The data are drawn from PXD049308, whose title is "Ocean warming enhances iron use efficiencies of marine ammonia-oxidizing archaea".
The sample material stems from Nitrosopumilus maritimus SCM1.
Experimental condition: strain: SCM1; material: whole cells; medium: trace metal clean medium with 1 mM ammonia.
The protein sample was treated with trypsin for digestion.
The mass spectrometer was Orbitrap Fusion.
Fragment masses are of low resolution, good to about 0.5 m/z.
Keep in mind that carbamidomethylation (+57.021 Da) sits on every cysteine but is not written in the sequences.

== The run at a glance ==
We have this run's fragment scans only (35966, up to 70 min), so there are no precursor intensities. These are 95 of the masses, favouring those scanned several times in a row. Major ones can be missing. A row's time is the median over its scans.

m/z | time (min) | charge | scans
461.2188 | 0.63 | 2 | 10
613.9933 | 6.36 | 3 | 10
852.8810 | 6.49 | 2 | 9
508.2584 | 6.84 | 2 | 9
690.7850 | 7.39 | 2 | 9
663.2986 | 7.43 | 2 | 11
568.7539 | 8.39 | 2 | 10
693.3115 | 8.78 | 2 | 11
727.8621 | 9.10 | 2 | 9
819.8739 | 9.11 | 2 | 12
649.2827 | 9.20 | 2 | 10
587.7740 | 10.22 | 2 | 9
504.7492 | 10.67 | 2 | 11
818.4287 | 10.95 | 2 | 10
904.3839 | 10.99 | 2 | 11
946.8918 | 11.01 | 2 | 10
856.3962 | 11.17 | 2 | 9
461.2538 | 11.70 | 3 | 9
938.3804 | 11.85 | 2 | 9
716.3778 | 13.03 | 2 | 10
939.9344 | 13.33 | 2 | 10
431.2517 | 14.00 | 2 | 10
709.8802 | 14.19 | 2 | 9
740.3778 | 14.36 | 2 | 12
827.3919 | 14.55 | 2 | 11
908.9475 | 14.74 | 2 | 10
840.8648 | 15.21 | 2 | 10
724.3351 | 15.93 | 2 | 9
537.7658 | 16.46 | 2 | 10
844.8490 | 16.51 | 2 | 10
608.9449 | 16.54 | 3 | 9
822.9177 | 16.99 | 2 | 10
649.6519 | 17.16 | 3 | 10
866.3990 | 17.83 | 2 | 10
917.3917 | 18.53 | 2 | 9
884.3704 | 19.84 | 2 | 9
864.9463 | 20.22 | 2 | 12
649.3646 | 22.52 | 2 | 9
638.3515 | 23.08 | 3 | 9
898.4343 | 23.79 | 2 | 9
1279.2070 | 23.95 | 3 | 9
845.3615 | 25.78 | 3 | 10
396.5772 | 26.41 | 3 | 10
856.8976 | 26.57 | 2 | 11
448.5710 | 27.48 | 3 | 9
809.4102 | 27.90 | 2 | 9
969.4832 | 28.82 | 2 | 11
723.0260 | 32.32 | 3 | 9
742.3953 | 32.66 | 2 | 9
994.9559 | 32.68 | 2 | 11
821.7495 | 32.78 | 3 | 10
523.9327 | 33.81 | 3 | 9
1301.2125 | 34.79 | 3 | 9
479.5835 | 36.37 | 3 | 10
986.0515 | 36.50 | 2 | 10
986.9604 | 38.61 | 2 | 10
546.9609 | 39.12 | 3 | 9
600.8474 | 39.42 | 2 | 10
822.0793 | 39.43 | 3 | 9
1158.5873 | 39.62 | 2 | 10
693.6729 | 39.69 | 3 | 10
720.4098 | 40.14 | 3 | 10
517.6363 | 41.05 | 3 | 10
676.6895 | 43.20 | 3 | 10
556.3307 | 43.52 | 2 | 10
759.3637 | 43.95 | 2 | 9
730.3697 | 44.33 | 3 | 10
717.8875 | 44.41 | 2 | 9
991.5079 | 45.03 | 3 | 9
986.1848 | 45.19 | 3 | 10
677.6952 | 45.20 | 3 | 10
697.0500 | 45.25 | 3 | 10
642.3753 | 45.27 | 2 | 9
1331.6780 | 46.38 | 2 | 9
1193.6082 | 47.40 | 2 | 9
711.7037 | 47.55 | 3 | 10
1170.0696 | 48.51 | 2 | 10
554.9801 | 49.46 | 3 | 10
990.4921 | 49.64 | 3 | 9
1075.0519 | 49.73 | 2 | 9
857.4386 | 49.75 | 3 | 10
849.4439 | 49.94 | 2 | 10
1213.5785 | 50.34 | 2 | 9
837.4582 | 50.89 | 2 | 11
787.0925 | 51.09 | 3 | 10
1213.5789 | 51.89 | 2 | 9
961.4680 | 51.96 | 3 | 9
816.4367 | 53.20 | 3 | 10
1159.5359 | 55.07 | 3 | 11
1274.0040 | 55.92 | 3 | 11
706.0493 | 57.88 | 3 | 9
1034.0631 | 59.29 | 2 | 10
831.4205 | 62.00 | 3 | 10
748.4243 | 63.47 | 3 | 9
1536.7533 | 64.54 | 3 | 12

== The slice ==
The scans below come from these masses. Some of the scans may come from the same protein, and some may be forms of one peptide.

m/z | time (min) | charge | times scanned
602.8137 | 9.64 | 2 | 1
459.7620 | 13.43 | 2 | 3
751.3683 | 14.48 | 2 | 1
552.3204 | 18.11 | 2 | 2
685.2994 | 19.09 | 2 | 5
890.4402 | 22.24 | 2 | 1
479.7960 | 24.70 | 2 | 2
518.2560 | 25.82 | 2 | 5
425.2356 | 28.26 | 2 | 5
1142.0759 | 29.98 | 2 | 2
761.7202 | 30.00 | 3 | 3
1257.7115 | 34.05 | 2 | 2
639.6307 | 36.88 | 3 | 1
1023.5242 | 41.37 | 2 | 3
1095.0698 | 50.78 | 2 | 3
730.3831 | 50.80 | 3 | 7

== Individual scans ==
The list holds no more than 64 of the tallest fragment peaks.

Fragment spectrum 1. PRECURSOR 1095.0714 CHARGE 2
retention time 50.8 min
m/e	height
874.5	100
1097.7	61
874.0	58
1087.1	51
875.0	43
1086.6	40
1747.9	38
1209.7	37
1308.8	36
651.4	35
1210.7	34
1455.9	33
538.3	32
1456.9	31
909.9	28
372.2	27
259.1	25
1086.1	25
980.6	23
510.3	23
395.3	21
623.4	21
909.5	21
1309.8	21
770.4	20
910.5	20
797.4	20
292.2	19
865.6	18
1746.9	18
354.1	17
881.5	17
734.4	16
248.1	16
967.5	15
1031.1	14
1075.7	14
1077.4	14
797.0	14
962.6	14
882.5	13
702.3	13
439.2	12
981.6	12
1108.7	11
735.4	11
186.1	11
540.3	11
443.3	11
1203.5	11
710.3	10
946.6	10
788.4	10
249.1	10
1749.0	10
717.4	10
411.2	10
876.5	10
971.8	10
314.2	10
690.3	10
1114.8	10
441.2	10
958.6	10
Assigned peaks: 248.1 [y2]; 259.1 [b2]; 354.1 [b3-H2O]; 372.2 [b3]; 395.3 [y3]; 443.3 [b4]; 510.3 [y4]; 540.3 [b5]; 623.4 [y5]; 717.4 [b7-NH3]; 734.4 [b7]; 770.4 [y6]; 797.0 [y13^2]; 874.0 [y15^2]; 881.5 [b8]; 909.5 [y16^2]; 962.6 [b9-H2O or b17-H2O^2]; 980.6 [b9]; 981.6 [b9 isotope]; 1075.7 [b10-H2O]; 1086.1 [prec-H2O^2]; 1209.7 [y10]; 1210.7 [y10 isotope]; 1308.8 [y11]; 1309.8 [y11 isotope]; 1455.9 [y12]; 1456.9 [y12 isotope]; 1746.9 [y15]
First choice: EELAPGHFVLPTQFLDFTK
Confidence: very high
Source protein: S-methyl-5'-thioadenosine phosphorylase (mtnP, A9A3N5)

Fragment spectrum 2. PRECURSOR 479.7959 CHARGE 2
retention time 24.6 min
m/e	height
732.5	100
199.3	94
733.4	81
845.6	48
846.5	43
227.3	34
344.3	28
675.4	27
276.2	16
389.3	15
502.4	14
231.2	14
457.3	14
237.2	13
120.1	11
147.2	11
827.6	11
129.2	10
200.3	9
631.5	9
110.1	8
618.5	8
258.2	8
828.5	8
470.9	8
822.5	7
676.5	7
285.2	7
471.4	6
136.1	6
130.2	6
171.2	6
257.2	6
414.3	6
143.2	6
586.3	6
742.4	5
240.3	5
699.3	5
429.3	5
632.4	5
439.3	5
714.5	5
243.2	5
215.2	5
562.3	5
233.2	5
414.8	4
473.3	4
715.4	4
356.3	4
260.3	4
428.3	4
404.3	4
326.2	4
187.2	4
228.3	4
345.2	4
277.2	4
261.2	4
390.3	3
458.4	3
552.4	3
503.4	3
Assigned peaks: 129.2 [y1-H2O]; 147.2 [y1]; 199.3 [a2]; 227.3 [b2]; 258.2 [y2-H2O]; 276.2 [y2]; 389.3 [y3]; 390.3 [y3 isotope]; 429.3 [a4]; 439.3 [b4-H2O]; 457.3 [b4]; 458.4 [b4 isotope]; 470.9 [prec-H2O^2]; 502.4 [y4]; 503.4 [y4 isotope]; 552.4 [b5-H2O]; 631.5 [y5]; 714.5 [y6-H2O]; 732.5 [y6]; 827.6 [y7-H2O]; 845.6 [y7]
First choice: ILTELIEK
Confidence: very high
Source protein: S-methyl-5'-thioadenosine phosphorylase (mtnP, A9A3N5)

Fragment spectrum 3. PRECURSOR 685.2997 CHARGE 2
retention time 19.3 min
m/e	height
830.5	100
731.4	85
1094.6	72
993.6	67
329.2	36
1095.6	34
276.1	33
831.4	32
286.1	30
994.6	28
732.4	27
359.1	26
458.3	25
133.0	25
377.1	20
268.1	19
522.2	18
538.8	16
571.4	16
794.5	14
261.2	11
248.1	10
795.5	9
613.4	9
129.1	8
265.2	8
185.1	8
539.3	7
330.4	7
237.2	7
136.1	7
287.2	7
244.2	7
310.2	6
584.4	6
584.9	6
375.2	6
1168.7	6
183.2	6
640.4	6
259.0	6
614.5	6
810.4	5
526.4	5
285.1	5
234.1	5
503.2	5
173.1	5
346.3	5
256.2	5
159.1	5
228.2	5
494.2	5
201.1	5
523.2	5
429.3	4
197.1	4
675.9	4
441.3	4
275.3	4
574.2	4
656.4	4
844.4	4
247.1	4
Assigned peaks: 136.1 [imm Y]; 248.1 [a2]; 276.1 [b2]; 286.1 [y5^2]; 329.2 [y3]; 359.1 [b3-H2O]; 377.1 [b3]; 441.3 [y4-NH3]; 458.3 [y4]; 522.2 [b4-H2O]; 538.8 [y9-H2O^2]; 571.4 [y5]; 731.4 [y6]; 732.4 [y6 isotope]; 830.5 [y7]; 831.4 [y7 isotope]; 993.6 [y8]; 994.6 [y8 isotope]; 1094.6 [y9]; 1095.6 [y9 isotope]
First choice: DCTYVCIEGPR
Confidence: very high
Source protein: S-methyl-5'-thioadenosine phosphorylase (mtnP, A9A3N5)

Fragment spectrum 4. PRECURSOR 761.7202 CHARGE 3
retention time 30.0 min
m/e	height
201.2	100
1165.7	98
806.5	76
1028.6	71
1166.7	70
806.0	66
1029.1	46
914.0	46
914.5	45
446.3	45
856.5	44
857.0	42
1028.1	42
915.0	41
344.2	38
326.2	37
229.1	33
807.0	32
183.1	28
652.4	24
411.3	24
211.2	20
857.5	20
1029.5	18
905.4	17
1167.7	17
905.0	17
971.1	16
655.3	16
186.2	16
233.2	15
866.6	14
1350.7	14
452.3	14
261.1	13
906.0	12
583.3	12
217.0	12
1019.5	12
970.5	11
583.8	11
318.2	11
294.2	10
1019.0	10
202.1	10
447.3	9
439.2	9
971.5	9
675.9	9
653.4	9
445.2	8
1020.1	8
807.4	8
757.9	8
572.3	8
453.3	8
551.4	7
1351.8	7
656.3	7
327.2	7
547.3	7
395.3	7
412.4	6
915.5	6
Assigned peaks: 201.2 [a2]; 211.2 [b2-H2O]; 229.1 [b2]; 294.2 [y2]; 326.2 [b3-H2O]; 344.2 [b3]; 395.3 [y3]; 439.2 [b4-H2O]; 452.3 [y4]; 551.4 [y5]; 572.3 [b5]; 583.3 [y11^2]; 652.4 [y6]; 653.4 [y6 isotope]; 655.3 [b6-H2O]; 656.3 [b6-H2O isotope]; 675.9 [y13^2]; 806.0 [y15^2]; 856.5 [y16^2]; 866.6 [y8]; 905.0 [y17-H2O^2]; 914.0 [y17^2]; 970.5 [y18^2]; 1019.0 [y19-H2O^2]; 1028.1 [y19^2]; 1165.7 [y11]; 1166.7 [y11 isotope]; 1350.7 [y13]; 1351.8 [y13 isotope]
First choice: EVDIDTPYGKPSDTITVGTFK
Confidence: very high
Source protein: S-methyl-5'-thioadenosine phosphorylase (mtnP, A9A3N5)

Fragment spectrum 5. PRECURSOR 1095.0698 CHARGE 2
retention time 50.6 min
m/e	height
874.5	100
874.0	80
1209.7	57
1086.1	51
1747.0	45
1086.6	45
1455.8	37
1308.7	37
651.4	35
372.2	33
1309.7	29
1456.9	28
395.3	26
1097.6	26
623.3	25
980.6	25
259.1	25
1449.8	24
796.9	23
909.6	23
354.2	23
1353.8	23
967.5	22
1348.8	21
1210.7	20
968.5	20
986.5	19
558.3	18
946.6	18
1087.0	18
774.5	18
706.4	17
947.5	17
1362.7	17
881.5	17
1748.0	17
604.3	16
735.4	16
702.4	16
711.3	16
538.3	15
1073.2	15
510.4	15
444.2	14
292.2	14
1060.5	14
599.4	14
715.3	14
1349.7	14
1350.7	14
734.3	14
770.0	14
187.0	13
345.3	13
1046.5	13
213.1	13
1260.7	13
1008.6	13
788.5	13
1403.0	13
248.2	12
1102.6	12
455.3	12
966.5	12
Same precursor as scan 1 and at about the same time. The peaks in common include that scan's y5, y10, y11, y12, y13^2, y15, y15^2 and y16^2.
Assigned peaks: 248.2 [y2]; 259.1 [b2]; 354.2 [b3-H2O]; 372.2 [b3]; 395.3 [y3]; 510.4 [y4]; 623.3 [y5]; 706.4 [a7]; 734.3 [b7]; 796.9 [y13^2]; 874.0 [y15^2]; 881.5 [b8 or y7-NH3]; 909.6 [y16^2]; 980.6 [b9]; 1086.1 [prec-H2O^2]; 1209.7 [y10]; 1210.7 [y10 isotope]; 1308.7 [y11]; 1309.7 [y11 isotope]; 1455.8 [y12]; 1456.9 [y12 isotope]; 1747.0 [y15]; 1748.0 [y15 isotope]
First choice: EELAPGHFVLPTQFLDFTK
Confidence: very high
Source protein: S-methyl-5'-thioadenosine phosphorylase (mtnP, A9A3N5)

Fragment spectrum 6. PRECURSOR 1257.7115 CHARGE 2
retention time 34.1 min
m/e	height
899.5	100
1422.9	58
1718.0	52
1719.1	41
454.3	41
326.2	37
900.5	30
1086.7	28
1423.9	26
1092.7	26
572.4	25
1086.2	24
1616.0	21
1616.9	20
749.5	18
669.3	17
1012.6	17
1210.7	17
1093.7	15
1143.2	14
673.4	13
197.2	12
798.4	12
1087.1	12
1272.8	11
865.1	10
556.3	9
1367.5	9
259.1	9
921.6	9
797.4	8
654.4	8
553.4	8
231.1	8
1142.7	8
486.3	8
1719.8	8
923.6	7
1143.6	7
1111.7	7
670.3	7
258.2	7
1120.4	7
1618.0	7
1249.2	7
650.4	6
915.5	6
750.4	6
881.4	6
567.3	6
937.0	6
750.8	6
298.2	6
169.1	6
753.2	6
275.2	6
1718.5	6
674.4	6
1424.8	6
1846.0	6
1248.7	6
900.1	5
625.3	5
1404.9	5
Assigned peaks: 231.1 [b2]; 258.2 [y2-NH3]; 275.2 [y2]; 326.2 [b3-H2O]; 572.4 [y5]; 654.4 [y12-H2O^2]; 669.3 [b6]; 670.3 [b6 isotope]; 673.4 [y6]; 674.4 [y6 isotope]; 797.4 [b7]; 881.4 [y8-H2O]; 899.5 [y8]; 921.6 [b17^2]; 923.6 [y17^2]; 1012.6 [y9]; 1086.2 [y20^2]; 1092.7 [b10]; 1111.7 [y10]; 1142.7 [y21^2]; 1210.7 [y11]; 1248.7 [prec-H2O^2]; 1404.9 [y13-H2O]; 1422.9 [y13]; 1423.9 [y13 isotope]; 1616.0 [b15]; 1616.9 [b15 isotope]; 1718.0 [y16]; 1846.0 [y17]
First choice: TEIPVEKPVVPDVVIPETPSIQK
Confidence: very high
Source protein: Uncharacterized protein (Nmar_1522, A9A4W4)

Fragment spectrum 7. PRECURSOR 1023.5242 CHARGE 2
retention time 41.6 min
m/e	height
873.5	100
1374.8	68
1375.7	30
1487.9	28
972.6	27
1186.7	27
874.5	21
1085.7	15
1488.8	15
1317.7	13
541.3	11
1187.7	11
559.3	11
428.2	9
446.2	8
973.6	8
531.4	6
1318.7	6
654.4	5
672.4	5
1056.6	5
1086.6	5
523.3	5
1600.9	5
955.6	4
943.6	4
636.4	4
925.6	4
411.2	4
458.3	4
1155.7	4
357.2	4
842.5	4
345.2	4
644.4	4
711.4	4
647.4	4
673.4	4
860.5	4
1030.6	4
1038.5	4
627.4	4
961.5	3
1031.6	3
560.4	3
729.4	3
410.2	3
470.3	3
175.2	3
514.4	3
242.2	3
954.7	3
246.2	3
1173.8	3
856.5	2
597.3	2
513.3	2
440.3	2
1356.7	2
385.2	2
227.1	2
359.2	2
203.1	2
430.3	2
Assigned peaks: 203.1 [b2]; 242.2 [b3-H2O]; 246.2 [y2]; 359.2 [y3]; 428.2 [b5-H2O]; 446.2 [b5]; 470.3 [y4-NH3]; 531.4 [a6]; 541.3 [b6-H2O]; 559.3 [b6]; 560.4 [b6 isotope]; 644.4 [a7]; 647.4 [y5]; 654.4 [b7-H2O]; 672.4 [b7]; 711.4 [b8-H2O]; 729.4 [b8]; 842.5 [b9-H2O]; 856.5 [y7-NH3]; 860.5 [b9]; 873.5 [y7]; 874.5 [y7 isotope]; 943.6 [b10-H2O]; 955.6 [y8-NH3]; 961.5 [b10]; 972.6 [y8]; 973.6 [y8 isotope]; 1056.6 [b11-H2O]; 1085.7 [y9]; 1086.6 [y9 isotope]; 1155.7 [b12-H2O]; 1173.8 [b12]; 1186.7 [y10]; 1187.7 [y10 isotope]; 1317.7 [y11]; 1318.7 [y11 isotope]; 1356.7 [y12-H2O]; 1374.8 [y12]; 1375.7 [y12 isotope]; 1487.9 [y13]; 1488.8 [y13 isotope]; 1600.9 [y14]
First choice: TTGADIIGMTLVPECQLAR
Confidence: very high
Source protein: S-methyl-5'-thioadenosine phosphorylase (mtnP, A9A3N5)

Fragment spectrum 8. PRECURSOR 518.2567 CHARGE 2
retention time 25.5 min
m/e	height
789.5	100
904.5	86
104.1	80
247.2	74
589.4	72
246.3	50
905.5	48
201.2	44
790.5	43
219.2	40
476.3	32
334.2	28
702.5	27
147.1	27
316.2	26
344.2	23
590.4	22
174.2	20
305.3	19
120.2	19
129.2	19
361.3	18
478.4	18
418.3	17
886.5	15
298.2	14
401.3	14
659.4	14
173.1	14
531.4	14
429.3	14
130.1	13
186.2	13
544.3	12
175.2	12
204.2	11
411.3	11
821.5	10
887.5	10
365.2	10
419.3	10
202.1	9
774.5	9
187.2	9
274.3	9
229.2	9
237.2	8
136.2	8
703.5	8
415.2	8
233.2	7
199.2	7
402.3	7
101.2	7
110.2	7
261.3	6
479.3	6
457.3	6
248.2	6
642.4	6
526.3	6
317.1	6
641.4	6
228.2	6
Assigned peaks: 129.2 [y1-H2O]; 147.1 [y1]; 219.2 [a2]; 228.2 [y2-H2O]; 229.2 [b2-H2O or y2-NH3]; 246.3 [y2]; 247.2 [b2]; 316.2 [b3-H2O]; 334.2 [b3]; 344.2 [y3-NH3]; 361.3 [y3]; 429.3 [b4-H2O]; 476.3 [y4]; 589.4 [y5]; 590.4 [y5 isotope]; 702.5 [y6]; 703.5 [y6 isotope]; 789.5 [y7]; 886.5 [y8-H2O]; 904.5 [y8]; 905.5 [y8 isotope]
First choice: MDSLLDDVK
Confidence: very high
Source protein: Uncharacterized protein (Nmar_1522, A9A4W4)

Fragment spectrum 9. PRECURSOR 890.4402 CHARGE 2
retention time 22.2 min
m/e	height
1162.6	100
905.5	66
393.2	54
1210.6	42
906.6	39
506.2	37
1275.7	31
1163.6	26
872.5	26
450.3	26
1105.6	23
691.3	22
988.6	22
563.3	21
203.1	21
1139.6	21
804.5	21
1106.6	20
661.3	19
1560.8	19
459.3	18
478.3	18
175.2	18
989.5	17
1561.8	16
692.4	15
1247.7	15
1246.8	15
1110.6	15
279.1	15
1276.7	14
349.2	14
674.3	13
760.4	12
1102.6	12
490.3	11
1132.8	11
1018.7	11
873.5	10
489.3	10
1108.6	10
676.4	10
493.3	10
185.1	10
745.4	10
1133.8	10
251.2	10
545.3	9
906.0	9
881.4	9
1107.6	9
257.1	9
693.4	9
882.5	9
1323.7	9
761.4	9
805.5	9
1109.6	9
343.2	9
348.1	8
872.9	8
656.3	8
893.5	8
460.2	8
Assigned peaks: 175.2 [a2]; 185.1 [b2-H2O]; 203.1 [b2]; 349.2 [y3]; 450.3 [y4]; 506.2 [a5]; 545.3 [y5-H2O]; 563.3 [y5]; 674.3 [y6-NH3]; 691.3 [y6]; 745.4 [b7-NH3]; 804.5 [y7]; 805.5 [y7 isotope]; 881.4 [prec-H2O^2]; 905.5 [y8]; 1018.7 [y9]; 1132.8 [y10]; 1133.8 [y10 isotope]; 1246.8 [y11]
First choice: TTSDENNITIQLTSDK
Confidence: very high
Source protein: histidine kinase (Nmar_1076, A9A4J4)

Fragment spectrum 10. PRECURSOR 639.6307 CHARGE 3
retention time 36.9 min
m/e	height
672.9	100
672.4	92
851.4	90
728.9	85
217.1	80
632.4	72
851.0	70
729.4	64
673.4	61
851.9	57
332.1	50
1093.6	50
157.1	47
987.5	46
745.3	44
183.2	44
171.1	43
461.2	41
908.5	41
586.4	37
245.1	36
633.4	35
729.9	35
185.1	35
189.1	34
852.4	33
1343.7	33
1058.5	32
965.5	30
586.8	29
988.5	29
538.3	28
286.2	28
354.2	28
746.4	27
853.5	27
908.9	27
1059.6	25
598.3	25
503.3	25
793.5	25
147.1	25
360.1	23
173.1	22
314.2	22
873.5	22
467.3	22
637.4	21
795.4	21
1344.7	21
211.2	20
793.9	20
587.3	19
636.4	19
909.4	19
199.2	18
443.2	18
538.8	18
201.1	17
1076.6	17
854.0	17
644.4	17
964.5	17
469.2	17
Assigned peaks: 157.1 [y1-H2O]; 189.1 [a2]; 199.2 [b2-H2O]; 217.1 [b2]; 314.2 [b3-H2O]; 332.1 [b3]; 443.2 [b4-H2O]; 461.2 [b4]; 469.2 [y3]; 586.4 [y9^2]; 598.3 [y4]; 672.4 [y11^2]; 728.9 [y12^2]; 745.3 [y5]; 793.5 [y13^2]; 851.0 [y14^2]; 873.5 [y6]; 908.5 [y15^2]; 987.5 [y7]; 988.5 [y7 isotope]; 1058.5 [y8]; 1059.6 [y8 isotope]; 1343.7 [y11]; 1344.7 [y11 isotope]
First choice: TDDEIGDLANKFEYMR
Confidence: very high
Source protein: histidine kinase (Nmar_1076, A9A4J4)

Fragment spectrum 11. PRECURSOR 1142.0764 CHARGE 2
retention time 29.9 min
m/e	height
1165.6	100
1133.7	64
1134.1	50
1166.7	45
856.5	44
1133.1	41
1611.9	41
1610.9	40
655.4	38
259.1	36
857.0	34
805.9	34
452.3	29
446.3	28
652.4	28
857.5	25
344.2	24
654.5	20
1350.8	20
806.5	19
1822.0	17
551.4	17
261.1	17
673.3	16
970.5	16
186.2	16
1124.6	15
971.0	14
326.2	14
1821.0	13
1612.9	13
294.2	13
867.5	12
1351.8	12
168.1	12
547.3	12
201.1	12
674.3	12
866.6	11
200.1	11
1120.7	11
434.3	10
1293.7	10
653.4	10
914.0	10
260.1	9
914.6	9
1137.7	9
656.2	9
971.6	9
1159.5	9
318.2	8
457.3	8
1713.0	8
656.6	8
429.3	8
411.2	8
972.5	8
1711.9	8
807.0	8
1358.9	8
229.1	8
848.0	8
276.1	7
The same neutral mass as scan 4, at another charge and at about the same time. Recurring here: that scan's y6, y8, y11, y13, y15^2, y16^2, y17^2 and y18^2.
Assigned peaks: 201.1 [a2]; 229.1 [b2]; 276.1 [y2-H2O]; 294.2 [y2]; 326.2 [b3-H2O]; 344.2 [b3]; 429.3 [a4]; 434.3 [y4-H2O]; 452.3 [y4]; 457.3 [b4]; 551.4 [y5]; 652.4 [y6]; 653.4 [y6 isotope]; 655.4 [b6-H2O]; 656.2 [b6-H2O isotope]; 673.3 [b6]; 805.9 [y15^2]; 856.5 [y16^2]; 866.6 [y8]; 914.0 [y17^2]; 970.5 [y18^2]; 1133.1 [prec-H2O^2]; 1165.6 [y11]; 1166.7 [y11 isotope]; 1293.7 [y12]; 1350.8 [y13]; 1351.8 [y13 isotope]; 1610.9 [y15]; 1611.9 [y15 isotope]; 1711.9 [y16]; 1713.0 [y16 isotope]
First choice: EVDIDTPYGKPSDTITVGTFK
Confidence: very high
Source protein: S-methyl-5'-thioadenosine phosphorylase (mtnP, A9A3N5)

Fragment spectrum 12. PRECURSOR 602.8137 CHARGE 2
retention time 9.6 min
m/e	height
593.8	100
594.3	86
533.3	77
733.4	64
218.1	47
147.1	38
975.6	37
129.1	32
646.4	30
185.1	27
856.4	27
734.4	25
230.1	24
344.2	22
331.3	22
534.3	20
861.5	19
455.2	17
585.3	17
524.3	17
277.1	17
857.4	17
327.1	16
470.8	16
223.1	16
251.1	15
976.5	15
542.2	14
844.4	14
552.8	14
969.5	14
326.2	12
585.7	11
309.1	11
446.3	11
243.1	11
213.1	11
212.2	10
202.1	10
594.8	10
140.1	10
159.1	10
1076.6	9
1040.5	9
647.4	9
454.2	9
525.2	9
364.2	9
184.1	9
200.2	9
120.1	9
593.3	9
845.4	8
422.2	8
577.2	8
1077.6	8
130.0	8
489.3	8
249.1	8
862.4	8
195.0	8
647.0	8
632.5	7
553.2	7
Assigned peaks: 129.1 [y1-H2O]; 147.1 [y1]; 200.2 [y2-H2O]; 202.1 [a2]; 212.2 [b2-H2O]; 213.1 [b2-NH3]; 218.1 [y2]; 230.1 [b2]; 326.2 [b3-H2O]; 327.1 [b3-NH3]; 331.3 [y3]; 344.2 [b3]; 446.3 [y4]; 454.2 [b4-H2O]; 455.2 [b4-NH3]; 533.3 [y5]; 534.3 [y5 isotope]; 542.2 [b5-NH3]; 593.8 [prec-H2O^2]; 646.4 [y6]; 733.4 [y7]; 734.4 [y7 isotope]; 844.4 [y8-NH3]; 845.4 [y8-NH3 isotope]; 856.4 [b8-H2O]; 861.5 [y8]; 862.4 [y8 isotope]; 969.5 [b9-H2O]; 975.6 [y9]; 976.5 [y9 isotope]; 1040.5 [b10-H2O]; 1076.6 [y10]; 1077.6 [y10 isotope]
First choice: QTNQSISDIAK
Confidence: very high
Source protein: histidine kinase (Nmar_1076, A9A4J4)

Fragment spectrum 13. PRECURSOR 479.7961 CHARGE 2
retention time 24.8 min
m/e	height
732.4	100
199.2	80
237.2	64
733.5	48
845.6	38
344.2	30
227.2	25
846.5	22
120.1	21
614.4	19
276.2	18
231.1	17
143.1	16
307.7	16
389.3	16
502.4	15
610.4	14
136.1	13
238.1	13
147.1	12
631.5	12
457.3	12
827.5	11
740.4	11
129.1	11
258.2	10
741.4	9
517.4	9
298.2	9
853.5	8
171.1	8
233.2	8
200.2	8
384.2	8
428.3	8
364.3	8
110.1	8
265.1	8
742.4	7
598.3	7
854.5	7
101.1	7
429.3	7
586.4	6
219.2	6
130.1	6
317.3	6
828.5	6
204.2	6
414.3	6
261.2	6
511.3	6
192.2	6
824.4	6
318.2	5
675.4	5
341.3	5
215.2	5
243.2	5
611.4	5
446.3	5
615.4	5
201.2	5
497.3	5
The same precursor as scan 2 and at about the same time. Recurring here: scan 2's b4, y1, y2, y3, y4, y5, y6 and y7.
Assigned peaks: 129.1 [y1-H2O]; 147.1 [y1]; 199.2 [a2]; 227.2 [b2]; 258.2 [y2-H2O]; 276.2 [y2]; 389.3 [y3]; 457.3 [b4]; 502.4 [y4]; 614.4 [y5-NH3]; 615.4 [y5-NH3 isotope]; 631.5 [y5]; 732.4 [y6]; 733.5 [y6 isotope]; 827.5 [y7-H2O]; 845.6 [y7]; 846.5 [y7 isotope]
First choice: ILTELIEK
Confidence: very high
Source protein: S-methyl-5'-thioadenosine phosphorylase (mtnP, A9A3N5)

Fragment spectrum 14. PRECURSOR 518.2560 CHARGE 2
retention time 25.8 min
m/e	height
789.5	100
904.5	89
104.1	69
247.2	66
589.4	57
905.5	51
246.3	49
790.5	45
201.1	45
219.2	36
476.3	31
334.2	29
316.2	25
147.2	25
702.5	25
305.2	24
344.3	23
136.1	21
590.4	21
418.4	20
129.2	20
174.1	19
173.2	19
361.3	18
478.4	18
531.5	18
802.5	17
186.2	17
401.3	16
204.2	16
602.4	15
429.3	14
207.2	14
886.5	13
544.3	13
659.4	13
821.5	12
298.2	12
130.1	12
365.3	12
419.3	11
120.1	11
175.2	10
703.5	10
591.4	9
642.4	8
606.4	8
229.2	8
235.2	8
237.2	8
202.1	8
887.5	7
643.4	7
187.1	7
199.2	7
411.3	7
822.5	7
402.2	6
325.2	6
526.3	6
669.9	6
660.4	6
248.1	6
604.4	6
Same precursor as scan 8 and at about the same time. Shared peaks include scan 8's y1, y2, y3, y4, y5, y6, y7 and y8.
Assigned peaks: 129.2 [y1-H2O]; 147.2 [y1]; 219.2 [a2]; 246.3 [y2]; 247.2 [b2]; 316.2 [b3-H2O]; 334.2 [b3]; 344.3 [y3-NH3]; 361.3 [y3]; 429.3 [b4-H2O]; 476.3 [y4]; 589.4 [y5]; 590.4 [y5 isotope]; 702.5 [y6]; 703.5 [y6 isotope]; 789.5 [y7]; 790.5 [y7 isotope]; 886.5 [y8-H2O]; 904.5 [y8]; 905.5 [y8 isotope]
First choice: MDSLLDDVK
Confidence: very high
Source protein: Uncharacterized protein (Nmar_1522, A9A4W4)

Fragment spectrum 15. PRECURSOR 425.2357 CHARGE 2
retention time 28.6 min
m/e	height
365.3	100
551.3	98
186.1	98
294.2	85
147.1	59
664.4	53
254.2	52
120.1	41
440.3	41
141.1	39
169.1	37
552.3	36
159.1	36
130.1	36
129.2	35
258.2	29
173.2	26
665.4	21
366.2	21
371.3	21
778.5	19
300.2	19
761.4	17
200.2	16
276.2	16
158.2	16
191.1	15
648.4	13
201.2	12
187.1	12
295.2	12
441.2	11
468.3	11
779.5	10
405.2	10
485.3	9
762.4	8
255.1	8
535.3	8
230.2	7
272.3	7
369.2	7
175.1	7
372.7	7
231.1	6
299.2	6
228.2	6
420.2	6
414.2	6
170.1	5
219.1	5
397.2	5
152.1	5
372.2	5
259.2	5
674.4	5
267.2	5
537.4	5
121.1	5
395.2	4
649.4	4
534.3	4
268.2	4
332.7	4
Assigned peaks: 120.1 [imm F]; 129.2 [y1-H2O]; 130.1 [y1-NH3]; 147.1 [y1]; 158.2 [a2]; 159.1 [imm W]; 169.1 [b2-NH3]; 186.1 [b2]; 276.2 [y2-H2O or y4^2]; 294.2 [y2]; 299.2 [b3]; 332.7 [y5^2]; 365.3 [y3]; 366.2 [y3 isotope]; 468.3 [b4-NH3]; 485.3 [b4]; 534.3 [y4-NH3]; 551.3 [y4]; 552.3 [y4 isotope]; 664.4 [y5]; 665.4 [y5 isotope]; 761.4 [y6-NH3]; 762.4 [y6-NH3 isotope]; 778.5 [y6]; 779.5 [y6 isotope]
First choice: ANIWAFK
Confidence: very high
Source protein: S-methyl-5'-thioadenosine phosphorylase (mtnP, A9A3N5)

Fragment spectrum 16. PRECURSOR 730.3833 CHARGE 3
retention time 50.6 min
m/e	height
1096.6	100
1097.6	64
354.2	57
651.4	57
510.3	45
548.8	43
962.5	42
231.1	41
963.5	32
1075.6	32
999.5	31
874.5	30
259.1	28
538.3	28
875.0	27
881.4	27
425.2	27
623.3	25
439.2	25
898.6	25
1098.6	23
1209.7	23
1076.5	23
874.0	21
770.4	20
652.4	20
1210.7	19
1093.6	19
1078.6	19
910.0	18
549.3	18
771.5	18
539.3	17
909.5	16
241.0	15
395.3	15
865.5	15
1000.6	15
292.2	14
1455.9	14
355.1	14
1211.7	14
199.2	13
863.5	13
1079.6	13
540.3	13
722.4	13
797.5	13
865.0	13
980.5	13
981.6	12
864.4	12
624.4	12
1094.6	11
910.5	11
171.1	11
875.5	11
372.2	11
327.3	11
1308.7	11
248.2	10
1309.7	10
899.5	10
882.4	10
Same neutral mass as scan 1, at another charge and at about the same time. Shared peaks include that scan's y4, y5, y6, y10, y11, y12, y15^2 and y16^2.
Assigned peaks: 231.1 [a2]; 241.0 [b2-H2O]; 248.2 [y2]; 259.1 [b2]; 354.2 [b3-H2O]; 355.1 [b3-H2O isotope]; 372.2 [b3]; 395.3 [y3]; 425.2 [b4-H2O]; 510.3 [y4]; 538.3 [b10-H2O^2]; 548.8 [y9^2]; 623.3 [y5]; 624.4 [y5 isotope]; 770.4 [y6]; 863.5 [b8-H2O]; 865.0 [y15-H2O^2]; 874.5 [y15^2]; 881.4 [b8]; 882.4 [b8 isotope]; 898.6 [y7]; 899.5 [y7 isotope]; 909.5 [y16^2]; 962.5 [b17-H2O^2 or b9-H2O]; 980.5 [b9]; 999.5 [y8]; 1000.6 [y8 isotope]; 1078.6 [y9-H2O]; 1079.6 [y9-H2O isotope]; 1093.6 [b10]; 1094.6 [b10 isotope]; 1096.6 [y9]; 1097.6 [y9 isotope]; 1209.7 [y10]; 1210.7 [y10 isotope]; 1308.7 [y11]; 1309.7 [y11 isotope]; 1455.9 [y12]
First choice: EELAPGHFVLPTQFLDFTK
Confidence: very high
Source protein: S-methyl-5'-thioadenosine phosphorylase (mtnP, A9A3N5)

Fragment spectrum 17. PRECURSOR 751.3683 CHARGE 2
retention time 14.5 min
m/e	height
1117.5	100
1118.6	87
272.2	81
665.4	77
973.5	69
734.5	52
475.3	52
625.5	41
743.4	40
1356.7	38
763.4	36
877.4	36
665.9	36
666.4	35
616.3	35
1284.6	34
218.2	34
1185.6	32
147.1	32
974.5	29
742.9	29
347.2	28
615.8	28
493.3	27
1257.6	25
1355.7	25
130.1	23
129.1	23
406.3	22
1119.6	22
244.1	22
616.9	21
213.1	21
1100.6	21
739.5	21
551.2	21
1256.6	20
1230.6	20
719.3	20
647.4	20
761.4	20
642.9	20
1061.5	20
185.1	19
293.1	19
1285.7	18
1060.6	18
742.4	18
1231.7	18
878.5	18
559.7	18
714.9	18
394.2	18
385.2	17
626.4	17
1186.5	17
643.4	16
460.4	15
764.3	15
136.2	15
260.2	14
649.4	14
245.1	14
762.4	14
Assigned peaks: 244.1 [b2]; 272.2 [y2]; 385.2 [y3]; 742.4 [prec-H2O^2]; 743.4 [prec-NH3^2]; 1100.6 [b9-NH3]; 1117.5 [b9]; 1118.6 [b9 isotope]; 1230.6 [b10]; 1231.7 [b10 isotope]
First choice: GWFEQQPM(ox)PIPR
Confidence: low
Source protein: Kelch repeat protein (Nmar_1666, A9A1P7), if the peptide is right

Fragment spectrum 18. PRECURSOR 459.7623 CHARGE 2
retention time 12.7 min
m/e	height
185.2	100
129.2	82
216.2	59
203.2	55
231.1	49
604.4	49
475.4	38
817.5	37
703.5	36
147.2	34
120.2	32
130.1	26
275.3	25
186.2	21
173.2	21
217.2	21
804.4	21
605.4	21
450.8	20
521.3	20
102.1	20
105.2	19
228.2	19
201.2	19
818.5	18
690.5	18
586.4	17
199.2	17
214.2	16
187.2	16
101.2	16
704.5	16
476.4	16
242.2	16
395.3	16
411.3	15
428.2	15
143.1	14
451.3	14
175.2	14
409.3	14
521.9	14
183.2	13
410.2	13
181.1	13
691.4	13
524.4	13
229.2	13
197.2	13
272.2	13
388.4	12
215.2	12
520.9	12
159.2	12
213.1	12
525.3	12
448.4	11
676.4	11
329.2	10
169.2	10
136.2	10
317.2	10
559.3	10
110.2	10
Assigned peaks: 102.1 [a1]; 129.2 [y1-H2O]; 147.2 [y1]; 201.2 [a2]; 329.2 [y3-H2O]; 395.3 [y7^2]; 448.4 [y4]; 450.8 [prec-H2O^2]; 690.5 [y6]
First choice: EVLETLSK
Confidence: high
Other possibilities: ETVIEISK [very low]
The fragments do not clearly separate these candidates.
Source protein: S-methyl-5'-thioadenosine phosphorylase (mtnP, A9A3N5)

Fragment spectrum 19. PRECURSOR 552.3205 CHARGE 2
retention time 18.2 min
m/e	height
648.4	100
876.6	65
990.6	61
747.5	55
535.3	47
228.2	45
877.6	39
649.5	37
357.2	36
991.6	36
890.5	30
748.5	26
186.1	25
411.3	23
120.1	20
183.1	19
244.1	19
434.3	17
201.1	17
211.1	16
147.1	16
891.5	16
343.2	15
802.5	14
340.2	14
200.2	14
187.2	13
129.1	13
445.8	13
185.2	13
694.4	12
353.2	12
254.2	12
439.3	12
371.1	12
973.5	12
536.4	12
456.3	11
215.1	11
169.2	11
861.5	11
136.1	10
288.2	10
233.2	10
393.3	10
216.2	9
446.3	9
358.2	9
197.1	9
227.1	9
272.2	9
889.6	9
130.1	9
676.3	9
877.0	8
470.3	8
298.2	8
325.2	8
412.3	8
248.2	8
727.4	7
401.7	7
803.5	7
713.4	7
Assigned peaks: 129.1 [y1-H2O]; 147.1 [y1]; 200.2 [a2]; 211.1 [b2-NH3]; 228.2 [b2]; 325.2 [y6^2]; 340.2 [b3-NH3]; 357.2 [b3]; 358.2 [b3 isotope]; 434.3 [y4]; 439.3 [b4-NH3]; 456.3 [b4]; 535.3 [y5]; 536.4 [y5 isotope]; 648.4 [y6]; 649.5 [y6 isotope]; 747.5 [y7]; 748.5 [y7 isotope]; 876.6 [y8]; 973.5 [y9-NH3]; 990.6 [y9]; 991.6 [y9 isotope]
First choice: INEVITSSLK
Confidence: very high
Source protein: histidine kinase (Nmar_1076, A9A4J4)

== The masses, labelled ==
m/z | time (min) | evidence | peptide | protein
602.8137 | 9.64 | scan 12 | QTNQSISDIAK | histidine kinase (A9A4J4)
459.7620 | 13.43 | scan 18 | EVLETLSK | mtnP
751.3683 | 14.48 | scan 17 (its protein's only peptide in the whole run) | GWFEQQPM(ox)PIPR (only a guess) | Kelch repeat protein (A9A1P7), if the peptide is right (rests on one peptide)
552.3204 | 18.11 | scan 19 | INEVITSSLK | histidine kinase (A9A4J4)
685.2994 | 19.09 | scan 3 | DCTYVCIEGPR | mtnP
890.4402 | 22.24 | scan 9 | TTSDENNITIQLTSDK | histidine kinase (A9A4J4)
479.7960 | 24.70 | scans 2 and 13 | ILTELIEK | mtnP
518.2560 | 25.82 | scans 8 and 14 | MDSLLDDVK | Uncharacterized protein (A9A4W4)
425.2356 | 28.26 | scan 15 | ANIWAFK | mtnP
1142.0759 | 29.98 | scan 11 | EVDIDTPYGKPSDTITVGTFK | mtnP
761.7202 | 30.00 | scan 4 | EVDIDTPYGKPSDTITVGTFK | mtnP
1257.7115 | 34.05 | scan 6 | TEIPVEKPVVPDVVIPETPSIQK | Uncharacterized protein (A9A4W4)
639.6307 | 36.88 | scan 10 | TDDEIGDLANKFEYMR | histidine kinase (A9A4J4)
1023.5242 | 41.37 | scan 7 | TTGADIIGMTLVPECQLAR | mtnP
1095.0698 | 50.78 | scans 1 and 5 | EELAPGHFVLPTQFLDFTK | mtnP
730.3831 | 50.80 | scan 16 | EELAPGHFVLPTQFLDFTK | mtnP

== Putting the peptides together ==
- Scans 1, 2, 3, 4, 5, 7, 11, 13, 15, 16 and 18: 7 peptides of S-methyl-5'-thioadenosine phosphorylase (mtnP, A9A3N5). These scans cover residues 26-46, 71-77, 95-113, 156-166, 178-196, 223-230 and 238-245 of its 263 residues.
- Scans 6, 8 and 14: 2 peptides of Uncharacterized protein (Nmar_1522, A9A4W4). These scans cover residues 1-9 and 63-85 of its 236 residues.
- Scans 9, 10, 12 and 19: 4 peptides of histidine kinase (Nmar_1076, A9A4J4). These scans cover residues 371-386, 431-441, 494-503 and 556-571 of its 630 residues.